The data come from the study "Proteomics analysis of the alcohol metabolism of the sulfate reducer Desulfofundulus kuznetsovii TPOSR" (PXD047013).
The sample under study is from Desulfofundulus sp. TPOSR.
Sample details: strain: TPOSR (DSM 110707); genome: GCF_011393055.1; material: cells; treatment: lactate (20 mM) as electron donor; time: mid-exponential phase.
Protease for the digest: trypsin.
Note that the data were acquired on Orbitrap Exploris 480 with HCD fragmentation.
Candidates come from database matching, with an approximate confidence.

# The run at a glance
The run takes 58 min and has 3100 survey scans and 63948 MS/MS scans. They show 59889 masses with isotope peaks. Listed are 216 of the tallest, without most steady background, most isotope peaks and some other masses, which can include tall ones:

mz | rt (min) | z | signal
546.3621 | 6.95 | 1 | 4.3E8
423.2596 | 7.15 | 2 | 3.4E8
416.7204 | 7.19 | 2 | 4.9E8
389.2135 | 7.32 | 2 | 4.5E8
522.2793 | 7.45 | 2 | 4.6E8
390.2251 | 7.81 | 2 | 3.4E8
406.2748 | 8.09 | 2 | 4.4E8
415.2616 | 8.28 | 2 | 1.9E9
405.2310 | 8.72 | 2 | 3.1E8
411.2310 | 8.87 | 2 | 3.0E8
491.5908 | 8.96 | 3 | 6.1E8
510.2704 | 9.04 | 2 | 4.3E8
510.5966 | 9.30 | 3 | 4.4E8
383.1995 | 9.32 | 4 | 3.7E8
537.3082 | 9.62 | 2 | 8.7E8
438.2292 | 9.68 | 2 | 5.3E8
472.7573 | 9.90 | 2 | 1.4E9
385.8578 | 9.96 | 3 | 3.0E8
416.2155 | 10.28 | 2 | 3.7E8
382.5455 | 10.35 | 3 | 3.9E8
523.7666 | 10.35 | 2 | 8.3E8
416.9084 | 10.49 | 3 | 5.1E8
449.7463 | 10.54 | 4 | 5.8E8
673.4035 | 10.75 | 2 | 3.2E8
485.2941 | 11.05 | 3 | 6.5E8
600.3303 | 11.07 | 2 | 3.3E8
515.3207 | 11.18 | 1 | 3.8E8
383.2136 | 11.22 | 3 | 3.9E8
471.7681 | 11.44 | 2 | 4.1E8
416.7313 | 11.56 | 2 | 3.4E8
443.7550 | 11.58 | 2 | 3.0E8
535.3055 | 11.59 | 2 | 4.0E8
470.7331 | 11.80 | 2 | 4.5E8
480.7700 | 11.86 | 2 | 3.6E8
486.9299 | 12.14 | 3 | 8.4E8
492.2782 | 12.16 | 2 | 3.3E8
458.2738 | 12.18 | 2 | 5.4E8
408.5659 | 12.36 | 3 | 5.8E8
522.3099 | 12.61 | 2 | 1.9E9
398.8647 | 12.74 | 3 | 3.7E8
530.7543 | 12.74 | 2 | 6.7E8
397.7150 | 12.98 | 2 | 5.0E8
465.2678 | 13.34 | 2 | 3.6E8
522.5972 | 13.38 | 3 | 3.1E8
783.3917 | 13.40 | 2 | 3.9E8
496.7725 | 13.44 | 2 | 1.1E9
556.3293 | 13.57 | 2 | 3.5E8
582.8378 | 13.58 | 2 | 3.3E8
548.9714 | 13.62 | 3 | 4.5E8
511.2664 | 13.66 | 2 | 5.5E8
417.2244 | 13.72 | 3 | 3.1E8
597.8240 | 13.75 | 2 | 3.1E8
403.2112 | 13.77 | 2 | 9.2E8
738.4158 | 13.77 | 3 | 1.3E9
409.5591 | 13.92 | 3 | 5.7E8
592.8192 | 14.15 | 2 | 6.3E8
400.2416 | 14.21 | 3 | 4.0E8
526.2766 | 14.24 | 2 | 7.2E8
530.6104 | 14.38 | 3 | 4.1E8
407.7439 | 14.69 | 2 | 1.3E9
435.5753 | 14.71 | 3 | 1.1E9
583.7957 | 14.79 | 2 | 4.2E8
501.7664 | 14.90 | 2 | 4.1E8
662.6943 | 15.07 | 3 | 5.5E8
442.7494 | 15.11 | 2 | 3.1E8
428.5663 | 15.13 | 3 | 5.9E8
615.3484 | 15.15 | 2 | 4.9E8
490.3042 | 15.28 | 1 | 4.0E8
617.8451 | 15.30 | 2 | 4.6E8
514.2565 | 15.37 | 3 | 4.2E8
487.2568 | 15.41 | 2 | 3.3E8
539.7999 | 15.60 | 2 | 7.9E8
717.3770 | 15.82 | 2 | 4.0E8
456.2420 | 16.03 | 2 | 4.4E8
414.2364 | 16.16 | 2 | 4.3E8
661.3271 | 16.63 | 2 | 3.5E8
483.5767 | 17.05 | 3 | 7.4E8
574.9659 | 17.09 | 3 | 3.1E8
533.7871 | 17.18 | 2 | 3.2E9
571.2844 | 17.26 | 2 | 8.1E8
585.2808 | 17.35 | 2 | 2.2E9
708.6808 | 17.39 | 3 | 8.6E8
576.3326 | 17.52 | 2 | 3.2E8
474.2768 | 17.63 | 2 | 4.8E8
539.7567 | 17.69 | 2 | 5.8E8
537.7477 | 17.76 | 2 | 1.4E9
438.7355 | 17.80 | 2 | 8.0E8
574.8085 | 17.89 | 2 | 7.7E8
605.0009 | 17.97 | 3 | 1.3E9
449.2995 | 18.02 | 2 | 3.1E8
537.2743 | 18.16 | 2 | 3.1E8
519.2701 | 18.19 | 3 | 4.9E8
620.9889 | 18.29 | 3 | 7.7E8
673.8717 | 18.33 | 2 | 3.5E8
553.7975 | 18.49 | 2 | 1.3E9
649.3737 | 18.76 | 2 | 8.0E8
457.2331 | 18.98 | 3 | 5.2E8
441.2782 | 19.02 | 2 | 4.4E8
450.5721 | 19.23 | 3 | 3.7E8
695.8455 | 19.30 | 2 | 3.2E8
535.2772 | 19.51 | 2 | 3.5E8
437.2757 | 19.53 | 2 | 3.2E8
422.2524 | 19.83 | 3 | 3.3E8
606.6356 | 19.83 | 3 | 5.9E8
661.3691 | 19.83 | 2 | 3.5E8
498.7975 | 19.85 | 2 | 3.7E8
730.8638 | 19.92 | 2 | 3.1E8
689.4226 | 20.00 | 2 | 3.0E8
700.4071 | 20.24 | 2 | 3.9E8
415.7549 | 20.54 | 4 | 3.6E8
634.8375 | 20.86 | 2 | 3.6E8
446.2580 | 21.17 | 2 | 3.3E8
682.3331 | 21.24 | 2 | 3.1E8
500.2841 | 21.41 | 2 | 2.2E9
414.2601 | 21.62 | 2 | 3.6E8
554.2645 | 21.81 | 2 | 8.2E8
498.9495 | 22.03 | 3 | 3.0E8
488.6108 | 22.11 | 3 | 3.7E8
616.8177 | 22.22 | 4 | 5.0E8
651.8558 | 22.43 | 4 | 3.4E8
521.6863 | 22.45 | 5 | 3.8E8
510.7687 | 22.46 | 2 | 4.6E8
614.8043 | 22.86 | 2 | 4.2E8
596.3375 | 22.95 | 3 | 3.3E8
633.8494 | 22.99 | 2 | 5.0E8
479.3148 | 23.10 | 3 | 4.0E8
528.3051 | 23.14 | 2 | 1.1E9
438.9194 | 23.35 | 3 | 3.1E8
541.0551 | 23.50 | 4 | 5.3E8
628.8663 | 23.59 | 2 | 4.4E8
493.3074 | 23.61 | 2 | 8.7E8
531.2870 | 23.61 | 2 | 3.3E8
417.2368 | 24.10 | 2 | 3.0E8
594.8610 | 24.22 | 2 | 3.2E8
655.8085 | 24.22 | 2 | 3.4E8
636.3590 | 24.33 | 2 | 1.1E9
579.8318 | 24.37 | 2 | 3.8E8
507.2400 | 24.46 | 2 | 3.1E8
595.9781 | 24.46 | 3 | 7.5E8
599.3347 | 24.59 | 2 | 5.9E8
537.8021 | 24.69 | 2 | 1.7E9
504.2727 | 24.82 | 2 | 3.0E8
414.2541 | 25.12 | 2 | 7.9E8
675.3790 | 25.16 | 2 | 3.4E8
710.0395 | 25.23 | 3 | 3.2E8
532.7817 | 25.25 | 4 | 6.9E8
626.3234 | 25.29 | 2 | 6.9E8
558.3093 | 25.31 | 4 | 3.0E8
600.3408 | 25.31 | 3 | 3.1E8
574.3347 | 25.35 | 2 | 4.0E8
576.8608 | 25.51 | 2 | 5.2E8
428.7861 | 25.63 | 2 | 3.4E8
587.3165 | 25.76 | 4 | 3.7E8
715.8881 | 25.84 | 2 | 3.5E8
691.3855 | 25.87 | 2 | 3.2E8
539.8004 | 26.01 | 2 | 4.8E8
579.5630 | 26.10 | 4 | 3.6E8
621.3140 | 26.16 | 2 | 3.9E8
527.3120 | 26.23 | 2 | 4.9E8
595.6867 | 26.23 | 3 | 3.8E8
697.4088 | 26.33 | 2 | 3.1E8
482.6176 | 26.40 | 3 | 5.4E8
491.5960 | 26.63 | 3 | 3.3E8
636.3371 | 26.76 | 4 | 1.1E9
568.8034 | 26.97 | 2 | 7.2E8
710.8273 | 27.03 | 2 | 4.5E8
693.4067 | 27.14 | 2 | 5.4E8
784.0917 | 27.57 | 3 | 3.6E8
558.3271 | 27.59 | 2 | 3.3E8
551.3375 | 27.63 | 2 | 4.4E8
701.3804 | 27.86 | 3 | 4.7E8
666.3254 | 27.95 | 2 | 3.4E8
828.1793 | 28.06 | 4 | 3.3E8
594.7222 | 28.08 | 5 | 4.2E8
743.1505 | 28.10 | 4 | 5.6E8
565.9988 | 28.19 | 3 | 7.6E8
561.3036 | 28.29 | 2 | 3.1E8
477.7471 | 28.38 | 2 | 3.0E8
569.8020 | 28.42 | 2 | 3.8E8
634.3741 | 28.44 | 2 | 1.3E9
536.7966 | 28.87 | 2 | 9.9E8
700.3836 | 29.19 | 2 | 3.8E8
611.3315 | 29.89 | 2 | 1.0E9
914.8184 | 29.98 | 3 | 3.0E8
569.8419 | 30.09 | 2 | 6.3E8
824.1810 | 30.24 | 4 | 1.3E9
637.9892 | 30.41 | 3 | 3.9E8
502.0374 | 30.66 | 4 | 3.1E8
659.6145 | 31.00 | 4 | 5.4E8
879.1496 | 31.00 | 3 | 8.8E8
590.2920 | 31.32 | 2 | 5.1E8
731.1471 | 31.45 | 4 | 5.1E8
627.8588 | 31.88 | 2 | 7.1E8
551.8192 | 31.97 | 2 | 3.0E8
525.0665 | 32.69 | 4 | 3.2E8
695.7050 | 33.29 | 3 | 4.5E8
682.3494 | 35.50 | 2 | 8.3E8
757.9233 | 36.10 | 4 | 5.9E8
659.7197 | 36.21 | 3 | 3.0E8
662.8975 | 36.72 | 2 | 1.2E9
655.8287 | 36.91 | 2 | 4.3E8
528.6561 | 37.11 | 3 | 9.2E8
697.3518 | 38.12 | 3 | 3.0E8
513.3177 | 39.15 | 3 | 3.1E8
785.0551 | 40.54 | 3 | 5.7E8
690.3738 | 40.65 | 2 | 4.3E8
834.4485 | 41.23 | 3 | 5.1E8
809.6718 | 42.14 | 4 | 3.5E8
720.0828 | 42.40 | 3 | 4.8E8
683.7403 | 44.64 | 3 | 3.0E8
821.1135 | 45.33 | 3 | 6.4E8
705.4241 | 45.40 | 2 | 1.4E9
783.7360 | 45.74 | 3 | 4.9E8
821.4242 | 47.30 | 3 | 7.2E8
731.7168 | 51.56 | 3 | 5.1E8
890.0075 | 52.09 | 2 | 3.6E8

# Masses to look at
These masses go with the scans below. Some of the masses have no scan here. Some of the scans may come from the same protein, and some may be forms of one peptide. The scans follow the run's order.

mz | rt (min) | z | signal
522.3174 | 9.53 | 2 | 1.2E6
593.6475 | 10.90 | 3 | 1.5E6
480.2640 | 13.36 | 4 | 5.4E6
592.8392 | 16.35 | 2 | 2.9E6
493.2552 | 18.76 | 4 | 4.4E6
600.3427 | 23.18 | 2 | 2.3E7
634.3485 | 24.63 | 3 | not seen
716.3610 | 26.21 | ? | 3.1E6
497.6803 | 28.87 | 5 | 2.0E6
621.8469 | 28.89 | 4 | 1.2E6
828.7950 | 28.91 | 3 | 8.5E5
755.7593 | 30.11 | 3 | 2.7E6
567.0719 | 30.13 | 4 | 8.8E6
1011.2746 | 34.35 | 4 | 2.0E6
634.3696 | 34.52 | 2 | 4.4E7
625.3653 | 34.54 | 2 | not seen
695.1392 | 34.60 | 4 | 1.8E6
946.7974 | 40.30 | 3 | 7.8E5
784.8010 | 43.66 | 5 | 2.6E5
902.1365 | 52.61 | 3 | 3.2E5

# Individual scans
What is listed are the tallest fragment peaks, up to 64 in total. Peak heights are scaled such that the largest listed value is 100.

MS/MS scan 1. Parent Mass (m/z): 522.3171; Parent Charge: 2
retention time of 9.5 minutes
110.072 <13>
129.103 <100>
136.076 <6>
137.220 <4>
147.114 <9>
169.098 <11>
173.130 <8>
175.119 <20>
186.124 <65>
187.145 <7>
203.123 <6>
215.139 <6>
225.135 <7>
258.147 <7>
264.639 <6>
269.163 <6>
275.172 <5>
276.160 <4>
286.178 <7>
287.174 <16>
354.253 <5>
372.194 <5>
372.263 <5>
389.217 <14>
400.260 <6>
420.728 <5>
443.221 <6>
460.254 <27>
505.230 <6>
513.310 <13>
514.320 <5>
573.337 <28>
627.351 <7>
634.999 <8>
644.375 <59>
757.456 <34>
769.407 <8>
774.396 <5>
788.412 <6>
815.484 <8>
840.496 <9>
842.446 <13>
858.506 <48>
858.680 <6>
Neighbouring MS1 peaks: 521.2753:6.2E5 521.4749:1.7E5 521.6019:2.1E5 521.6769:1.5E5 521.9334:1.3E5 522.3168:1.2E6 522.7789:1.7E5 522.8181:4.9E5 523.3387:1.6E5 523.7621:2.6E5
Annotated peaks: y1 (147.114); y2 (275.172); y3 (389.217); y4 (460.254); y5 (573.337); y6 (644.375); y7 (757.456); y8 (858.506); b2 (186.124); b3 (287.174); b4 (400.260); y1-H2O (129.103); y2-NH3 (258.147); y3-NH3 (372.194); y4-NH3 (443.221); y6-NH3 (627.351); y8-H2O (840.496); b2-NH3 (169.098); b3-H2O (269.163); a4 (372.263); precursor-H2O++ (513.310); int. TI-CO (187.145); int. TI (215.139); int. TIA (286.178)
ID: GKTIAIANQK
Reliability: very high
Source protein: Sporulation initiation inhibitor protein Soj (SAMN02745219_00800, A0A1M6D308, Desulfofundulus thermosubterraneus)

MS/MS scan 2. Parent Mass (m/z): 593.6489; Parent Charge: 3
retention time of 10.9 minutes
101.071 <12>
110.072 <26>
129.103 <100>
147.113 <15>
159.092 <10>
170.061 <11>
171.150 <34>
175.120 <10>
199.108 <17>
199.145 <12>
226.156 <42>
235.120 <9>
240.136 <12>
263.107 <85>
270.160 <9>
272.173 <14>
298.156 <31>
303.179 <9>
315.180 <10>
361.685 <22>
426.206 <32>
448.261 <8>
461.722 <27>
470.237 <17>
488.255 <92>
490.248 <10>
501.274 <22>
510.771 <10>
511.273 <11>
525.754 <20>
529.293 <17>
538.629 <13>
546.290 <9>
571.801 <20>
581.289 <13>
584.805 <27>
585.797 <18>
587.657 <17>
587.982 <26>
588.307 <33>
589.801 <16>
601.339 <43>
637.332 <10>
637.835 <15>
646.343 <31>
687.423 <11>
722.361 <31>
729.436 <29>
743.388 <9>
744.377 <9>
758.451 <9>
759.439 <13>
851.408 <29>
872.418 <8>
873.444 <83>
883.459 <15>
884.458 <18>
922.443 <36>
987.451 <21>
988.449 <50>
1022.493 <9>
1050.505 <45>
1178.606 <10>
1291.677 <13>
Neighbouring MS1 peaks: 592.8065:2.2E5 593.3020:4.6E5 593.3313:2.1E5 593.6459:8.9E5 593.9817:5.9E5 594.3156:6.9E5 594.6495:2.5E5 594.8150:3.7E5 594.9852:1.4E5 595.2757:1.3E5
Annotated peaks: y2 (263.107); y4 (488.255); y5 (601.339); y6 (729.436); y9++ (529.293); b6 (722.361); b6++ (361.685); b7 (851.408); b7++ (426.206); b8 (922.443); b8++ (461.722); b9 (1050.505); b9++ (525.754); b10 (1178.606); b10++ (589.801); b11 (1291.677); b11++ (646.343); y2-CH4SO (199.108); b10-NH3++ (581.289); b11-H2O++ (637.332); b11-NH3++ (637.835); int. PK (226.156); imm(Q) (101.071); imm(H) (110.072)
ID: LRHEADEAQKIPKPM[+15.9949]
Reliability: very high
Source protein: Uncharacterized protein (SAMN02745219_00898, A0A1M6DG44, Desulfofundulus thermosubterraneus)

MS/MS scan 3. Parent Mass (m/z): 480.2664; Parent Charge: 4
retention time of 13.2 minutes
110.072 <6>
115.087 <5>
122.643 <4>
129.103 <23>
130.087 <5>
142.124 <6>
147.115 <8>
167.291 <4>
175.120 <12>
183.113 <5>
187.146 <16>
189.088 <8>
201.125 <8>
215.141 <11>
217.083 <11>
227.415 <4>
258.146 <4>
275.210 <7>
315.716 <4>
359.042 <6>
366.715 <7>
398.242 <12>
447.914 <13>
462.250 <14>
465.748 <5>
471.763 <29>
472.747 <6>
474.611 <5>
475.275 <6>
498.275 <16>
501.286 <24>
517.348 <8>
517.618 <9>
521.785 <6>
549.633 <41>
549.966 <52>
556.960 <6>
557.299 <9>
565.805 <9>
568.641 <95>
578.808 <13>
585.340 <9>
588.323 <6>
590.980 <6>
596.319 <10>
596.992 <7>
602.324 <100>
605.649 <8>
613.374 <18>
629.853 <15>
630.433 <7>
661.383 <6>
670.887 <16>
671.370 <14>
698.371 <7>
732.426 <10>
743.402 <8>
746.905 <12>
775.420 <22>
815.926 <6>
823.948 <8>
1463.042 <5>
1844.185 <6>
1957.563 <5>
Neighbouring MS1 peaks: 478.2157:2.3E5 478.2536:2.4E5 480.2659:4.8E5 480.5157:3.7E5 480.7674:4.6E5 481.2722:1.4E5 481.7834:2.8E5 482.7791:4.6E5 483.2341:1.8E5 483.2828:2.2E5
Annotated peaks: y1 (175.120); y5 (585.340); y8++ (501.286); y9++ (565.805); y10++ (629.853); y12++ (746.905); y12+++ (498.275); y13++ (775.420); y14++ (823.948); y14+++ (549.633); y15+++ (568.641); y16+++ (602.324); b2 (215.141); a2 (187.146); int. KE (258.146); imm(H) (110.072); y14+++ isotope (549.966)
ID: ITGPGPHKEPYRPELAR
Reliability: very high
Source protein: 1,4-alpha-glucan branching enzyme (SAMN02745219_00624, A0A1M6CBA7, Desulfofundulus thermosubterraneus)

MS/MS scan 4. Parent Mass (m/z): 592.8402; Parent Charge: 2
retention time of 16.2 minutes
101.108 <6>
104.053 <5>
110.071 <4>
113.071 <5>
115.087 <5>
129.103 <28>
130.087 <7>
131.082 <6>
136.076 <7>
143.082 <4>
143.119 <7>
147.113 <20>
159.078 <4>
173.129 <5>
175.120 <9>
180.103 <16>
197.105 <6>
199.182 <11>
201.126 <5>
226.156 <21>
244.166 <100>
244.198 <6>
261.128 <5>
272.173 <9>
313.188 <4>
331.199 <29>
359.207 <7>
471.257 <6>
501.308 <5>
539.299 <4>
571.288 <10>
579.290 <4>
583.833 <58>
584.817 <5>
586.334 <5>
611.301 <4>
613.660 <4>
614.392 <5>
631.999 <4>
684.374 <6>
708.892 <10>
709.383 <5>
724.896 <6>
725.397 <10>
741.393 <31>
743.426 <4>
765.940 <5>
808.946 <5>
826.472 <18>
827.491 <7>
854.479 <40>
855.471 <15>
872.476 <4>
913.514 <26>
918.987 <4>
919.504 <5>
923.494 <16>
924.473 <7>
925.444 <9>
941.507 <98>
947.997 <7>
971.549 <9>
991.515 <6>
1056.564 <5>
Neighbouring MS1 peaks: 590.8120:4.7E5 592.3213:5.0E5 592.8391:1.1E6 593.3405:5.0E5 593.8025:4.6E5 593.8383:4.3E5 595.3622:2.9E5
Annotated peaks: y1 (147.113); y2 (244.166); y3 (331.199); y5 (501.308); y6 (614.392); y7 (743.426); y8 (872.476); y9 (971.549); b5 (571.288); b6 (684.374); b7 (741.393); b8 (854.479); b9 (941.507); b9++ (471.257); y1-H2O (129.103); y1-NH3 (130.087); y2-H2O (226.156); y3-H2O (313.188); b2-NH3 (197.105); b9-H2O (923.494); b9-NH3 (924.473); a9 (913.514); precursor-H2O++ (583.833); int. LS-CO (173.129); int. LS (201.126); imm(K) (101.108)
ID: GRVEELGLSPK
Reliability: very high
Source protein: 1,4-alpha-glucan branching enzyme (SAMN02745219_00624, A0A1M6CBA7, Desulfofundulus thermosubterraneus)

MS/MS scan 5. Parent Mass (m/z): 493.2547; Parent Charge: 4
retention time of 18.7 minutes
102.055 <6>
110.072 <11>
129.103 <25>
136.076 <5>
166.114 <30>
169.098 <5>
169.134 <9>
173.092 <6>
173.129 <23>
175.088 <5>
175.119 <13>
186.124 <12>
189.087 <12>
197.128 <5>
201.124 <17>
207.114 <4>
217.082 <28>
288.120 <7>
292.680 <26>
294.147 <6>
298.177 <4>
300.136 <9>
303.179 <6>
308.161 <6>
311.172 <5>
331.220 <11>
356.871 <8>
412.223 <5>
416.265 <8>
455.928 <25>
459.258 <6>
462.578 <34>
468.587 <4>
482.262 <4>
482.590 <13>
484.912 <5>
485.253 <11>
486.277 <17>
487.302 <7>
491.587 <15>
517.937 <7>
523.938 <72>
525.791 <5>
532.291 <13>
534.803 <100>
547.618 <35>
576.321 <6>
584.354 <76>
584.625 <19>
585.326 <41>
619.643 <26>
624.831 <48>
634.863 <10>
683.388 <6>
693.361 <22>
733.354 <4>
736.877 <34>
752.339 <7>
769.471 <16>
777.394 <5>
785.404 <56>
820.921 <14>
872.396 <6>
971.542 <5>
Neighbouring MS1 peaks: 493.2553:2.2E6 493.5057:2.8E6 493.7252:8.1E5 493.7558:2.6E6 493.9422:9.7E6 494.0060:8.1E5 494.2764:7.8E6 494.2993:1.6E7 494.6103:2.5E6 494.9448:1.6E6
Annotated peaks: y1 (175.119); y2 (331.220); y2++ (166.114); y8++ (532.291); y10++ (624.831); y11++ (693.361); y11+++ (462.578); y12++ (736.877); y12+++ (491.587); y13++ (785.404); y13+++ (523.938); y14++ (820.921); y14+++ (547.618); y16+++ (619.643); b2 (201.124); a2 (173.129); int. AP (169.098); int. SE-CO (189.087); int. SE (217.082); int. SEA (288.120); imm(E) (102.055); imm(H) (110.072); imm(Y) (136.076)
ID: LSEAPSHGQPIMIYDRR
Reliability: very high
Source protein: Sporulation initiation inhibitor protein Soj (SAMN02745219_00800, A0A1M6D308, Desulfofundulus thermosubterraneus)

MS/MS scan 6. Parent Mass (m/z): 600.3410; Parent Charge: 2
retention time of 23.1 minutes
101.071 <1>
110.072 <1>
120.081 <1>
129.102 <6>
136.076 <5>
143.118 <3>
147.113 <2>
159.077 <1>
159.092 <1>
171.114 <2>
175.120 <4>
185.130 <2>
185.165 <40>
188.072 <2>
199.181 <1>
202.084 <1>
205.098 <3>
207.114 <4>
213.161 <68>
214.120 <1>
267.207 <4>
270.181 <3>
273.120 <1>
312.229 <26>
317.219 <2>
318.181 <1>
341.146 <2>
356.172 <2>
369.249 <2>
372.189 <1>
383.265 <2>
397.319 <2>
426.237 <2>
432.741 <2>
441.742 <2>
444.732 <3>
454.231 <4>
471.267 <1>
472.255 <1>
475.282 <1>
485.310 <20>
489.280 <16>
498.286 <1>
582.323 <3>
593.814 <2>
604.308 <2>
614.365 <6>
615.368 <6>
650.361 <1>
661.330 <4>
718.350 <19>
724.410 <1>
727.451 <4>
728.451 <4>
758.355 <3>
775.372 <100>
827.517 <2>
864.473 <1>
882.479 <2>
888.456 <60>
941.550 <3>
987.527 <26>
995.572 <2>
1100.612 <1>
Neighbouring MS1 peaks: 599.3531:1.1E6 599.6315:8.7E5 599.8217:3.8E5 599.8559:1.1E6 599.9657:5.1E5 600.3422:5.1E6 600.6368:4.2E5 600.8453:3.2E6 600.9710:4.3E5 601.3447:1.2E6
Annotated peaks: y1 (175.120); y5 (489.280); y6 (604.308); y7 (661.330); y8 (718.350); y9 (775.372); y10 (888.456); y10++ (444.732); y11 (987.527); y12 (1100.612); b2 (213.161); b3 (312.229); y5-H2O (471.267); y5-NH3 (472.255); a2 (185.165); int. IG-CO (143.118); int. IG (171.114); int. GGS (202.084); int. VIG (270.181); int. LVIG (383.265)
ID: VLVIGGGDGGSIR
Reliability: very high
Source protein: Polyamine aminopropyltransferase (speE, A0A1M6L4E5, Desulfofundulus thermosubterraneus)

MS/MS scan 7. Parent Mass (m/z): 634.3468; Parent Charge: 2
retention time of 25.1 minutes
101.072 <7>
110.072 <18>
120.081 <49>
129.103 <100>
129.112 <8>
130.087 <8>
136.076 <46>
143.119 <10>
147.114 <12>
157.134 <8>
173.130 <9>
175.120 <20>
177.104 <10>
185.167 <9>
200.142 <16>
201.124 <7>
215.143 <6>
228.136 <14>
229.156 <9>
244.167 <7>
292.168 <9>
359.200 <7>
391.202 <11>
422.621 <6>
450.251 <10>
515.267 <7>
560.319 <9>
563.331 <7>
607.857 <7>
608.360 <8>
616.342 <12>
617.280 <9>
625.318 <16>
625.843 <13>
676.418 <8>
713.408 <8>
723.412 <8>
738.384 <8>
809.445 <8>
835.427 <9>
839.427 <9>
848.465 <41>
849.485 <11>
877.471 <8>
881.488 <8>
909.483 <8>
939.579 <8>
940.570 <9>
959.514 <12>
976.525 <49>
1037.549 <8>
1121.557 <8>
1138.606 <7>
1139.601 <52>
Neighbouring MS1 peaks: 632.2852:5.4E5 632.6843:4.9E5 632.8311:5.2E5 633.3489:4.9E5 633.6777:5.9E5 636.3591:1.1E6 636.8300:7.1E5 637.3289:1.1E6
Annotated peaks: y1 (175.120); y4 (450.251); y5 (563.331); y6 (676.418); y8 (848.465); y9 (976.525); y10 (1139.601); b2 (292.168); y9-NH3 (959.514); y10-H2O (1121.557); precursor-NH3++ (625.843); imm(Q) (101.072); imm(F) (120.081); imm(Y) (136.076)
ID: KYQGDLIGAFR
Reliability: very high
Source protein: 1,4-alpha-glucan branching enzyme (SAMN02745219_00624, A0A1M6CBA7, Desulfofundulus thermosubterraneus)

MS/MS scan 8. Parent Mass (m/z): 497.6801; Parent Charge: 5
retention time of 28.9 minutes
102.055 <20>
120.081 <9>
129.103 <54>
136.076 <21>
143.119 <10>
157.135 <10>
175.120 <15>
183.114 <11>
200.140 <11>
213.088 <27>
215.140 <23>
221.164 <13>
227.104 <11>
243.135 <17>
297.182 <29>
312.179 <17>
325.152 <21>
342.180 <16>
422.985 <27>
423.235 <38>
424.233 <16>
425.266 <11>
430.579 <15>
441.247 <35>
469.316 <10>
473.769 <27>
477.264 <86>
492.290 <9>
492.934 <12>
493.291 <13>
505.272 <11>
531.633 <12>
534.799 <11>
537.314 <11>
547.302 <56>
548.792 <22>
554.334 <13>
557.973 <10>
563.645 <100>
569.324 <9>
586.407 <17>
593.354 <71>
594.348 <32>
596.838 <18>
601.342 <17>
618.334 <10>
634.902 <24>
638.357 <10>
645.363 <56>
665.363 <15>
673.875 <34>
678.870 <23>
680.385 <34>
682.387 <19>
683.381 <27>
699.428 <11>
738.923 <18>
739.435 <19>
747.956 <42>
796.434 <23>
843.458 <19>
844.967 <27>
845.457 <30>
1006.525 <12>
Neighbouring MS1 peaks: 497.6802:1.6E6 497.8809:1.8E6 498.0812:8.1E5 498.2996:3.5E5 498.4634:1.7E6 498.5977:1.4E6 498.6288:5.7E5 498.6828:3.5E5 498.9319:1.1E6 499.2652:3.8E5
Annotated peaks: y1 (175.120); y2 (312.179); y3 (425.266); y5 (593.354); y5++ (297.182); y6 (680.385); y7 (843.458); y8 (1006.525); y10++ (618.334); y11++ (682.387); y12++ (738.923); y13++ (796.434); y14++ (844.967); y14+++ (563.645); y15+++ (601.342); b3 (342.180); b4 (441.247); b5 (554.334); b6 (683.381); y11-NH3++ (673.875); b3-NH3 (325.152); b4-H2O (423.235); b5-NH3 (537.314); b6-H2O (665.363); a2 (200.140); int. PD (213.088); int. LE-CO (215.140); int. LE (243.135); imm(E) (102.055); imm(Y) (136.076)
ID: QVNVLELPDLKTKYYSPAIHR
Reliability: very high
Source protein: Polyamine aminopropyltransferase (speE, A0A1M6L4E5, Desulfofundulus thermosubterraneus)

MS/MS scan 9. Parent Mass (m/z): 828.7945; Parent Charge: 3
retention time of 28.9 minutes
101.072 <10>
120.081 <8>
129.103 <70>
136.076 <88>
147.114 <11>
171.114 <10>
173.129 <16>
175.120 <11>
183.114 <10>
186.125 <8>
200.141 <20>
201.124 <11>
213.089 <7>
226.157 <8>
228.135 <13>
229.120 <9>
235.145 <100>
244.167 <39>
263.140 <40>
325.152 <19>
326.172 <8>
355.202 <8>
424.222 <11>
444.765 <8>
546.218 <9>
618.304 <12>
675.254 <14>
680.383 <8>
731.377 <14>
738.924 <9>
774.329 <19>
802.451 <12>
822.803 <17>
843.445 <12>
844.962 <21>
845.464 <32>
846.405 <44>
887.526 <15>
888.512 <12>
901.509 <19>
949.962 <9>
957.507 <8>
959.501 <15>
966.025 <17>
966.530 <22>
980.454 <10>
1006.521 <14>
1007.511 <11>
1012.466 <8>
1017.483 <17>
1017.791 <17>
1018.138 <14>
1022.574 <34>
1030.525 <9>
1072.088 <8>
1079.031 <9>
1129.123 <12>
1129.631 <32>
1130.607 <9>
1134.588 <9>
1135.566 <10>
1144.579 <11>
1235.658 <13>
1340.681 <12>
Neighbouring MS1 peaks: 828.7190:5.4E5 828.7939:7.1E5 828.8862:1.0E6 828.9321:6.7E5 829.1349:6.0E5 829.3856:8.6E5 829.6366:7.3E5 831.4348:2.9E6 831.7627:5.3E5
The same neutral mass as scan 8, in a different charge state and at about the same time. Shared peaks include that scan's y1, y6, y7, y8, y12++ and y14++.
Annotated peaks: y1 (175.120); y6 (680.383); y7 (843.445); y8 (1006.521); y9 (1134.588); y10 (1235.658); y12++ (738.924); y14++ (844.962); y15++ (901.509); y16++ (966.025); y17++ (1022.574); y18++ (1072.088); y19++ (1129.123); b2 (228.135); y16-NH3++ (957.507); b3-NH3 (325.152); b4-NH3 (424.222); a1 (101.072); a2 (200.141); precursor-H2O+++ (822.803); int. LPD (326.172); imm(Y) (136.076); y14++ isotope (845.464); y16++ isotope (966.530)
ID: QVNVLELPDLKTKYYSPAIHR
Reliability: very high
Source protein: Polyamine aminopropyltransferase (speE, A0A1M6L4E5, Desulfofundulus thermosubterraneus)

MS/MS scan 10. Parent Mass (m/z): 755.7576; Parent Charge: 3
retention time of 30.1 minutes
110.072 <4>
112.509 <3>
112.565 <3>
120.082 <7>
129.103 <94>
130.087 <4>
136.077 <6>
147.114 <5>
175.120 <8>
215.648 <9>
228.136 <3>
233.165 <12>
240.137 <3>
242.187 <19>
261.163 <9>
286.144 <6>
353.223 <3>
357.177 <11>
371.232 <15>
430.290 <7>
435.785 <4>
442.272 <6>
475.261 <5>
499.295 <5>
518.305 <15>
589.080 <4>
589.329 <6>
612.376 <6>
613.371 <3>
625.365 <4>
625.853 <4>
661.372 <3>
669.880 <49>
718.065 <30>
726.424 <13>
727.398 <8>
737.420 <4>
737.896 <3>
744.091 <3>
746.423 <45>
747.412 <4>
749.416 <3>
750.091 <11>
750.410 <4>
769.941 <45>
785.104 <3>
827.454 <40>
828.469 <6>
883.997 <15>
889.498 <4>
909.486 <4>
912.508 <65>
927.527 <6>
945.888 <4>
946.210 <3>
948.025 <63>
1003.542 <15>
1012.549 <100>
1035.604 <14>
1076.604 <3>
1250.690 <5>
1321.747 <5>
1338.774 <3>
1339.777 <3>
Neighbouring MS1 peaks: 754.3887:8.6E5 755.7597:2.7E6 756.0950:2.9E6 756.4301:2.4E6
Annotated peaks: y1 (175.120); y3 (430.290); y3++ (215.648); y7++ (435.785); y13 (1338.774); y13++ (669.880); y14++ (726.424); y15++ (769.941); y16++ (827.454); y17++ (883.997); y18++ (912.508); y19++ (948.025); y20++ (1012.549); y21++ (1076.604); y21+++ (718.065); b2 (242.187); b3 (371.232); b4 (442.272); b5 (499.295); b6 (612.376); b7 (727.398); b9 (927.527); y13-NH3 (1321.747); y13-NH3++ (661.372); y20-H2O++ (1003.542); b3-H2O (353.223); b19-H2O++ (909.486); precursor-NH3+++ (750.091); int. GLD (286.144); int. AGLD (357.177); y13 isotope (1339.777)
ID: LKEAGLDSLPGGGAEILVDRVR
Reliability: very high
Source protein: Cyclic dehypoxanthine futalosine synthase (mqnC, A0A1M6J5X2, Desulfofundulus thermosubterraneus)

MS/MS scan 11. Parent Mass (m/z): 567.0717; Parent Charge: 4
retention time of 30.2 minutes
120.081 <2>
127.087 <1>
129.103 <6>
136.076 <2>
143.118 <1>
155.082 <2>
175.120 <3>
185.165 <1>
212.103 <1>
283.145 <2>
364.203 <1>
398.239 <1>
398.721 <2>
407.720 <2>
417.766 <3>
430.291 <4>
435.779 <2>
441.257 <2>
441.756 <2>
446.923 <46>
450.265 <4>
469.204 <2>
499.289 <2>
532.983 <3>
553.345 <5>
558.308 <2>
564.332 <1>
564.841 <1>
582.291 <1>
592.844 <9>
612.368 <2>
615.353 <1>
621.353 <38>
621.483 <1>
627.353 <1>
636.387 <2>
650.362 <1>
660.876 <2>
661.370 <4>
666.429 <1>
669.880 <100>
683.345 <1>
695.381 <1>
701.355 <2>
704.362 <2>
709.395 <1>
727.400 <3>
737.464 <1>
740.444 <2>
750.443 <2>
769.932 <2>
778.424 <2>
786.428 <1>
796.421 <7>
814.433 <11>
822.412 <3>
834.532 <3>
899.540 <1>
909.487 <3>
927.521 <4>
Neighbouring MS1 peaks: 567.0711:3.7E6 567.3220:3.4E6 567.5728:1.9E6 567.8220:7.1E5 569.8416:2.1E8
The same neutral mass as scan 10, in a different charge state and at about the same time. Recurring here: that scan's b6, b7, b9, y1, y3, y7++, y13++ and y15++.
Annotated peaks: y1 (175.120); y3 (430.291); y7++ (435.779); y10++ (564.332); y11++ (592.844); y12++ (621.353); y13++ (669.880); y13+++ (446.923); y15++ (769.932); b5 (499.289); b6 (612.368); b7 (727.400); b7++ (364.203); b8 (814.433); b8++ (407.720); b9 (927.521); y5-NH3 (627.353); y6-NH3 (740.444); y13-H2O++ (660.876); y13-NH3++ (661.370); b7-H2O (709.395); b8-H2O (796.421); int. PG-CO (127.087); int. PG (155.082); int. PGG (212.103); int. PGGGAE (469.204)
ID: LKEAGLDSLPGGGAEILVDRVR
Reliability: very high
Source protein: Cyclic dehypoxanthine futalosine synthase (mqnC, A0A1M6J5X2, Desulfofundulus thermosubterraneus)

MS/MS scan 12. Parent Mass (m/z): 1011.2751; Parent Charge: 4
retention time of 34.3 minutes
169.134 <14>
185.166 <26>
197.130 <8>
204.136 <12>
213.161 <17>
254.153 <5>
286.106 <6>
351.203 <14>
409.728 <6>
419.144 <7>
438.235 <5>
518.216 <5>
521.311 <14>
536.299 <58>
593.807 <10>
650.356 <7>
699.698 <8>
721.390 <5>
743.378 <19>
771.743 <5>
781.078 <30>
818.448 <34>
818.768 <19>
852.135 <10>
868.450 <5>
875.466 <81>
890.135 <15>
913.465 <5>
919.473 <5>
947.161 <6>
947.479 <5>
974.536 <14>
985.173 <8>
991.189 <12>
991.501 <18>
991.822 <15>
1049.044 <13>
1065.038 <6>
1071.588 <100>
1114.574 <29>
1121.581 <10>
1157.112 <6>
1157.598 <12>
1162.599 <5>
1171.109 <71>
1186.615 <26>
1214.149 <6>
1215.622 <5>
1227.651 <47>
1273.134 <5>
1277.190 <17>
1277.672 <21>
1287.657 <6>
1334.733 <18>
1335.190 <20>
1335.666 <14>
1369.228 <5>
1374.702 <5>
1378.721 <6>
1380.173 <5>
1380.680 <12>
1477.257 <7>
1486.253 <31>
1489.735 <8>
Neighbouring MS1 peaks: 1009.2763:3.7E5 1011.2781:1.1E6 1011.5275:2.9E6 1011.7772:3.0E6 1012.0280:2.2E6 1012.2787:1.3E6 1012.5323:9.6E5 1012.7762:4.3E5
Annotated peaks: y2 (204.136); y3 (351.203); y5 (521.311); y6 (650.356); y7 (721.390); y8 (818.448); y8++ (409.728); y9 (875.466); y9++ (438.235); y10 (974.536); y11 (1071.588); y11++ (536.299); y12 (1186.615); y12++ (593.807); y13 (1287.657); y14 (1374.702); y15 (1489.735); b2 (213.161); b18++ (1049.044); b18+++ (699.698); b19++ (1114.574); b19+++ (743.378); b20++ (1171.109); b20+++ (781.078); b21++ (1227.651); b21+++ (818.768); b22++ (1277.190); b23+++ (890.135); b26++ (1486.253); b20-NH3++ (1162.599); b26-H2O++ (1477.257); a2 (185.166); int. PV-CO (169.134); int. PV (197.130); int. PVG (254.153); int. DSTD (419.144)
ID: VIVDDGIKHVKENRNTYDMIIVDSTDPVGPAEGLFGK
Reliability: very high
Source protein: Polyamine aminopropyltransferase (speE, A0A1M6L4E5, Desulfofundulus thermosubterraneus)

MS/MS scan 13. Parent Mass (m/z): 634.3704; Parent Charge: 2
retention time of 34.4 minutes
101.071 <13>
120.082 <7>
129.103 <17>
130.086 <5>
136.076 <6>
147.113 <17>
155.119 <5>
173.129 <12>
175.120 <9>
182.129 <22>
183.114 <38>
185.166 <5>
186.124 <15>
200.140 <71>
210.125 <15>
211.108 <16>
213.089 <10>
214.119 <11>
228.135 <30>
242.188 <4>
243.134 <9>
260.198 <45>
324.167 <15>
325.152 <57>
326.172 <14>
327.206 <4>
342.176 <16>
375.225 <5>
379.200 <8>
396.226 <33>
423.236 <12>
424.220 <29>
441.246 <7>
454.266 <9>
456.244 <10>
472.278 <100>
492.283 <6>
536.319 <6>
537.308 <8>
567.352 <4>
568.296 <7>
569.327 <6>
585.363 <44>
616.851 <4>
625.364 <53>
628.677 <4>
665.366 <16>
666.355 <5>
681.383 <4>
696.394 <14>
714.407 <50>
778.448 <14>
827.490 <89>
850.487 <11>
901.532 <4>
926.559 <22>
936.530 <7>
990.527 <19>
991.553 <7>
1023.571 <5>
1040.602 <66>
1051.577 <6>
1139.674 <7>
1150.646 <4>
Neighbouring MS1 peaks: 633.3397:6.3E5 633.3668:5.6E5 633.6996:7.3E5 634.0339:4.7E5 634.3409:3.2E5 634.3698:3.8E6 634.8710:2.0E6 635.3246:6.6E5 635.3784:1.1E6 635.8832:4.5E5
Annotated peaks: y1 (147.113); y2 (260.198); y3 (375.225); y4 (472.278); y5 (585.363); y6 (714.407); y7 (827.490); y8 (926.559); y9 (1040.602); y10 (1139.674); b2 (228.135); b3 (342.176); b4 (441.246); y1-H2O (129.103); y1-NH3 (130.086); y2-H2O (242.188); y4-H2O (454.266); y5-H2O (567.352); y6-H2O (696.394); y9-NH3 (1023.571); b2-H2O (210.125); b2-NH3 (211.108); b3-H2O (324.167); b3-NH3 (325.152); b4-H2O (423.236); b4-NH3 (424.220); b5-H2O (536.319); b5-NH3 (537.308); b6-H2O (665.366); b7-H2O (778.448); b9-H2O (990.527); a1 (101.071); a2 (200.140); precursor-H2O++ (625.364); int. VN-CO (186.124); int. PD (213.089); int. VN (214.119); int. LE (243.134); int. LPD (326.172); int. NVL (327.206); int. NVLE (456.244)
ID: QVNVLELPDLK
Reliability: very high
Source protein: Polyamine aminopropyltransferase (speE, A0A1M6L4E5, Desulfofundulus thermosubterraneus)

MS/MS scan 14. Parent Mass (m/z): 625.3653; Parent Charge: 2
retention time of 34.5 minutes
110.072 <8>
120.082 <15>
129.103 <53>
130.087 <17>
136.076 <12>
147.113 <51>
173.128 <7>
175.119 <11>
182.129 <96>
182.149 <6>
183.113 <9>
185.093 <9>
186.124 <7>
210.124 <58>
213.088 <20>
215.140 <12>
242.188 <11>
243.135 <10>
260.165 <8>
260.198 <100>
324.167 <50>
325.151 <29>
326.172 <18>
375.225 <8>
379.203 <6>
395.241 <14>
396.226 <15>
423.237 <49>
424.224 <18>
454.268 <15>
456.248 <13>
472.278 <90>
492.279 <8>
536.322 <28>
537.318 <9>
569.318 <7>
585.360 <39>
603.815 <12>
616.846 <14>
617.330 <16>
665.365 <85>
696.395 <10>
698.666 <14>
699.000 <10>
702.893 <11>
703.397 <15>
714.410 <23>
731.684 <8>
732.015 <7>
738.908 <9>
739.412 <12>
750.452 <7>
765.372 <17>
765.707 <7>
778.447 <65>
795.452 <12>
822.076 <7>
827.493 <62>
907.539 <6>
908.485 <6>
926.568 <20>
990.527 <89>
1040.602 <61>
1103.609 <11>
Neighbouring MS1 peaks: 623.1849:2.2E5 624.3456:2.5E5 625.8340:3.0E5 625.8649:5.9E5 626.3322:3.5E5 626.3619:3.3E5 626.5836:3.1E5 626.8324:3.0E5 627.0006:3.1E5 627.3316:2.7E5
Annotated peaks: no ion series assigned
ID: unknown

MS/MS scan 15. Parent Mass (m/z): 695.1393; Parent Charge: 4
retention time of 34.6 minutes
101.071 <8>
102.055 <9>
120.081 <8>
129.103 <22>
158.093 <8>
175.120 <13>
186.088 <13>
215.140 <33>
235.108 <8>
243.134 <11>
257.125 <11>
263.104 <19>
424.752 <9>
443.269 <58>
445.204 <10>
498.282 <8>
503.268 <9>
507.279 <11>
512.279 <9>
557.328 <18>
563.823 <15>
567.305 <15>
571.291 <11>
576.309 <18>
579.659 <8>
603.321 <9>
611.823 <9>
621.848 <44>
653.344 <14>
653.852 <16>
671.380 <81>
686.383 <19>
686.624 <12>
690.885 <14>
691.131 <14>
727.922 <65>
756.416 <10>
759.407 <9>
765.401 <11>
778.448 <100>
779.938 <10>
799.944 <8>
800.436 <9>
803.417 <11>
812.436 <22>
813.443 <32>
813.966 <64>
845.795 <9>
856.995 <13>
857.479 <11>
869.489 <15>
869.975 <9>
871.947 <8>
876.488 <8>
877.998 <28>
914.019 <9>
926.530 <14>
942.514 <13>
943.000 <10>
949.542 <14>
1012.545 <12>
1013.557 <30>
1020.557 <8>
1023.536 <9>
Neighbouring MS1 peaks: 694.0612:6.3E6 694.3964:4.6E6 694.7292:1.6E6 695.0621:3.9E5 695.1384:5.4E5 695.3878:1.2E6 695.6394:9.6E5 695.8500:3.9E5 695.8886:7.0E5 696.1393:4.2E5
Annotated peaks: y1 (175.120); y8++ (443.269); y10++ (557.328); y11++ (621.848); y12++ (671.380); y13++ (727.922); y14++ (778.448); y15++ (813.966); y16++ (877.998); y17++ (942.514); y21+++ (765.401); y23+++ (845.795); b2 (243.134); b9 (1023.536); b9++ (512.279); b10++ (576.309); b11++ (611.823); y1-NH3 (158.093); y16-NH3++ (869.489); b8-H2O (876.488); b9-H2O++ (503.268); b10-H2O++ (567.305); b11-NH3++ (603.321); b12-H2O++ (653.344); a1 (102.055); a2 (215.140); precursor-NH3++++ (690.885); imm(Q) (101.071); precursor-NH3++++ isotope (691.131)
ID: EILKHSSVEQATLVEIDERVIAAAR
Reliability: very high
Source protein: Polyamine aminopropyltransferase (speE, A0A1M6L4E5, Desulfofundulus thermosubterraneus)

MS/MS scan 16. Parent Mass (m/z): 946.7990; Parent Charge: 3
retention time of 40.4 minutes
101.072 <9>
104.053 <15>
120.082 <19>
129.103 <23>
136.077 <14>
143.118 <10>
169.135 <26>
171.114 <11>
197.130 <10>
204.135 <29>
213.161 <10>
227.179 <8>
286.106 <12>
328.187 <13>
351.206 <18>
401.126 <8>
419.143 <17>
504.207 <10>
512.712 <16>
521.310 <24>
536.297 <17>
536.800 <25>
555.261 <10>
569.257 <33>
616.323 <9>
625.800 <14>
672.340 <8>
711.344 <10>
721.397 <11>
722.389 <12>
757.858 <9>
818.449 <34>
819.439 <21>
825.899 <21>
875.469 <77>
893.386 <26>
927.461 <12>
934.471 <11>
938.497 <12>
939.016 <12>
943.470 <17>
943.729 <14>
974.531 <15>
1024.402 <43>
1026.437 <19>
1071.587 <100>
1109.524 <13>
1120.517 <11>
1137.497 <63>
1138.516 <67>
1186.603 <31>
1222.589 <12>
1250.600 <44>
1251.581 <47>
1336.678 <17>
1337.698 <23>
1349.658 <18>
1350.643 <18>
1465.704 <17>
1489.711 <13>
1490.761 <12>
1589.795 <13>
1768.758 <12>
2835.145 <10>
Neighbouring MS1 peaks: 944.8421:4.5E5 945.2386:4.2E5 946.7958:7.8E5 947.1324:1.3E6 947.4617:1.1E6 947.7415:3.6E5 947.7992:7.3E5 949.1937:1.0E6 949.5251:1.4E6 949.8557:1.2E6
Against scan 12, this peptide measures about 1203.70 Da lighter. The peaks in common include scan 12's y7, y8, y9, y10, y11, y11++, y12 and y15. Shifted by that mass, divided by the ion's charge: that scan's b20++ to 569.257 (b9++ here), b21++ to 625.800 (b10++ here).
Annotated peaks: y2 (204.135); y3 (351.206); y5 (521.310); y7 (721.397); y8 (818.449); y9 (875.469); y10 (974.531); y11 (1071.587); y11++ (536.297); y12 (1186.603); y15 (1489.711); b7 (893.386); b8 (1024.402); b8++ (512.712); b9 (1137.497); b9++ (569.257); b10 (1250.600); b10++ (625.800); b11 (1349.658); y1-H2O (129.103); b8-NH3++ (504.207); a10 (1222.589); int. GL-CO (143.118); int. PV-CO (169.135); int. GL (171.114); int. PV (197.130); int. IV (213.161); int. II (227.179); int. IVD (328.187); int. DSTD (419.143); imm(M) (104.053); imm(F) (120.082); imm(Y) (136.077)
ID: ENRNTYDMIIVDSTDPVGPAEGLFGK
Reliability: very high
Source protein: Polyamine aminopropyltransferase (speE, A0A1M6L4E5, Desulfofundulus thermosubterraneus)

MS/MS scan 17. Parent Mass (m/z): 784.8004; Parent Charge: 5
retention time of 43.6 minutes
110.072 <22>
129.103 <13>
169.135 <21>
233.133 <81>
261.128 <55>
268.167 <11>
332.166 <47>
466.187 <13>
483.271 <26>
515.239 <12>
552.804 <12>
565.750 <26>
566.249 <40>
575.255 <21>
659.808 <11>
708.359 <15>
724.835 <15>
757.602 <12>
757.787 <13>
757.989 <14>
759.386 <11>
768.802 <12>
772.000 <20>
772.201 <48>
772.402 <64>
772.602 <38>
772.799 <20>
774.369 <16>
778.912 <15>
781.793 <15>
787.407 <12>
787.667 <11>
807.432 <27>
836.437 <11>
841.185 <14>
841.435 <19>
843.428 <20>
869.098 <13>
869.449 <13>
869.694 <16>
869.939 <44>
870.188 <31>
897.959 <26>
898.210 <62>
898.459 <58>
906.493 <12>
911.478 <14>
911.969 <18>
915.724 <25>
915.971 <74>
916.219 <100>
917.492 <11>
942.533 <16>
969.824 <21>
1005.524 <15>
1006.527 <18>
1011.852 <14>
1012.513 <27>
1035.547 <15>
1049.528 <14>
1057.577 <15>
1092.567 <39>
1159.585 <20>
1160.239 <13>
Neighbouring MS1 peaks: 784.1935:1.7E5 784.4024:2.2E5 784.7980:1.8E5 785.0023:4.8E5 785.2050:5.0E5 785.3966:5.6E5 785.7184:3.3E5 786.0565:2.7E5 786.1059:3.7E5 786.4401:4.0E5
Annotated peaks: y4 (483.271); y9 (1005.524); y10++ (552.804); y14++ (778.912); y15++ (843.428); y16++ (911.969); y26+++ (1011.852); b2 (261.128); b3 (332.166); b7 (774.369); b18++ (1049.528); b3-CH4SO (268.167); b8-H2O (869.449); a2 (233.133); precursor-CH4SO^5 (772.000); imm(H) (110.072); precursor-CH4SO^5 isotope (772.201); precursor-CH4SO^5 2nd isotope (772.402); precursor-CH4SO^5 3rd isotope (772.602); y9 isotope (1006.527)
ID: M[+15.9949]LALDDVIQTTVKDEFVYHEMIAHVGLNTHPNPR
Reliability: high
Source protein: Polyamine aminopropyltransferase (speE, A0A1M6L4E5, Desulfofundulus thermosubterraneus)

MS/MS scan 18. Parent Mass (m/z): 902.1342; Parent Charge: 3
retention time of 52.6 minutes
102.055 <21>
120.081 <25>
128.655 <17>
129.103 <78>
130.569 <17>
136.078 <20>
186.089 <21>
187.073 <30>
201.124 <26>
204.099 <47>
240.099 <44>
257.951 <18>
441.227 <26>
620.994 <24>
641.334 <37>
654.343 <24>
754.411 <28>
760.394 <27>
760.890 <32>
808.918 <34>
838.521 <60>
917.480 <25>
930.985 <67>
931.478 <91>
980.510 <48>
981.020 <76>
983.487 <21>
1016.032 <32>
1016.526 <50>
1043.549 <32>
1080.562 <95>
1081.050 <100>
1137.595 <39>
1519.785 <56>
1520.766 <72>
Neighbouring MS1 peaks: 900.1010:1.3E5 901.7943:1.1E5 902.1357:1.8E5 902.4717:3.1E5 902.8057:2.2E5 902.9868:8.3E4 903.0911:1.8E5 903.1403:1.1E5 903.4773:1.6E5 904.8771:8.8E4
Annotated peaks: y2 (204.099); b13 (1519.785); b13++ (760.394); b14++ (808.918); b16++ (930.985); b17++ (980.510); b18++ (1016.032); b19++ (1080.562); y2-H2O (186.089); y2-NH3 (187.073); y21-NH3++ (1137.595); int. PPFVAE (641.334); imm(E) (102.055); imm(F) (120.081); imm(Y) (136.078); b13++ isotope (760.890); b17++ isotope (981.020); b18++ isotope (1016.526)
ID: YYSPAIHRAAFELPPFVAELVEQG
Reliability: high
Source protein: Polyamine aminopropyltransferase (speE, A0A1M6L4E5, Desulfofundulus thermosubterraneus)

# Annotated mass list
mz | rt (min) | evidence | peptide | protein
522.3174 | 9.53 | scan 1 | GKTIAIANQK | Sporulation initiation inhibitor protein Soj (A0A1M6D308)
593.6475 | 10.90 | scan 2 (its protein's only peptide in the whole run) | LRHEADEAQKIPKPM[+15.9949] | Uncharacterized protein (A0A1M6DG44) (rests on one peptide)
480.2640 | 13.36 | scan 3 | ITGPGPHKEPYRPELAR | 1,4-alpha-glucan branching enzyme (A0A1M6CBA7)
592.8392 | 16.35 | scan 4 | GRVEELGLSPK | 1,4-alpha-glucan branching enzyme (A0A1M6CBA7)
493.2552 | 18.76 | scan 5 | LSEAPSHGQPIMIYDRR | Sporulation initiation inhibitor protein Soj (A0A1M6D308)
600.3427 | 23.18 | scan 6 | VLVIGGGDGGSIR | speE
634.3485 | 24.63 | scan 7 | KYQGDLIGAFR | 1,4-alpha-glucan branching enzyme (A0A1M6CBA7)
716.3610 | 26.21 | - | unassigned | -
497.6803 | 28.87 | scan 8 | QVNVLELPDLKTKYYSPAIHR | speE
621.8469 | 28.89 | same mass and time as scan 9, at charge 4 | QVNVLELPDLKTKYYSPAIHR | speE
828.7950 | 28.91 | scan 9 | QVNVLELPDLKTKYYSPAIHR | speE
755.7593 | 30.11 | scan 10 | LKEAGLDSLPGGGAEILVDRVR | mqnC
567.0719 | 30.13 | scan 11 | LKEAGLDSLPGGGAEILVDRVR | mqnC
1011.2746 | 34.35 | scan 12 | VIVDDGIKHVKENRNTYDMIIVDSTDPVGPAEGLFGK | speE
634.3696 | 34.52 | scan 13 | QVNVLELPDLK | speE
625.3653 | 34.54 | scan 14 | unassigned | -
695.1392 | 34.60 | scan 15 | EILKHSSVEQATLVEIDERVIAAAR | speE
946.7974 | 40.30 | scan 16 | ENRNTYDMIIVDSTDPVGPAEGLFGK | speE
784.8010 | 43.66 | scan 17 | M[+15.9949]LALDDVIQTTVKDEFVYHEMIAHVGLNTHPNPR | speE
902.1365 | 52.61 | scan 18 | YYSPAIHRAAFELPPFVAELVEQG | speE

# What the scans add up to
- Scans 1 and 5: 2 peptides of Sporulation initiation inhibitor protein Soj (SAMN02745219_00800, A0A1M6D308, Desulfofundulus thermosubterraneus). These scans cover residues 2-11 and 219-235 of its 253 residues.
- Scans 3, 4 and 7: 3 peptides of 1,4-alpha-glucan branching enzyme (SAMN02745219_00624, A0A1M6CBA7, Desulfofundulus thermosubterraneus). These scans cover residues 124-134, 298-314 and 796-806 of its 938 residues.
- Scans 6, 8, 9, 12, 13, 15, 16, 17 and 18: 8 peptides of Polyamine aminopropyltransferase (speE, A0A1M6L4E5, Desulfofundulus thermosubterraneus). These scans cover residues 44-77, 79-116, 133-169 and 241-277 of its 277 residues.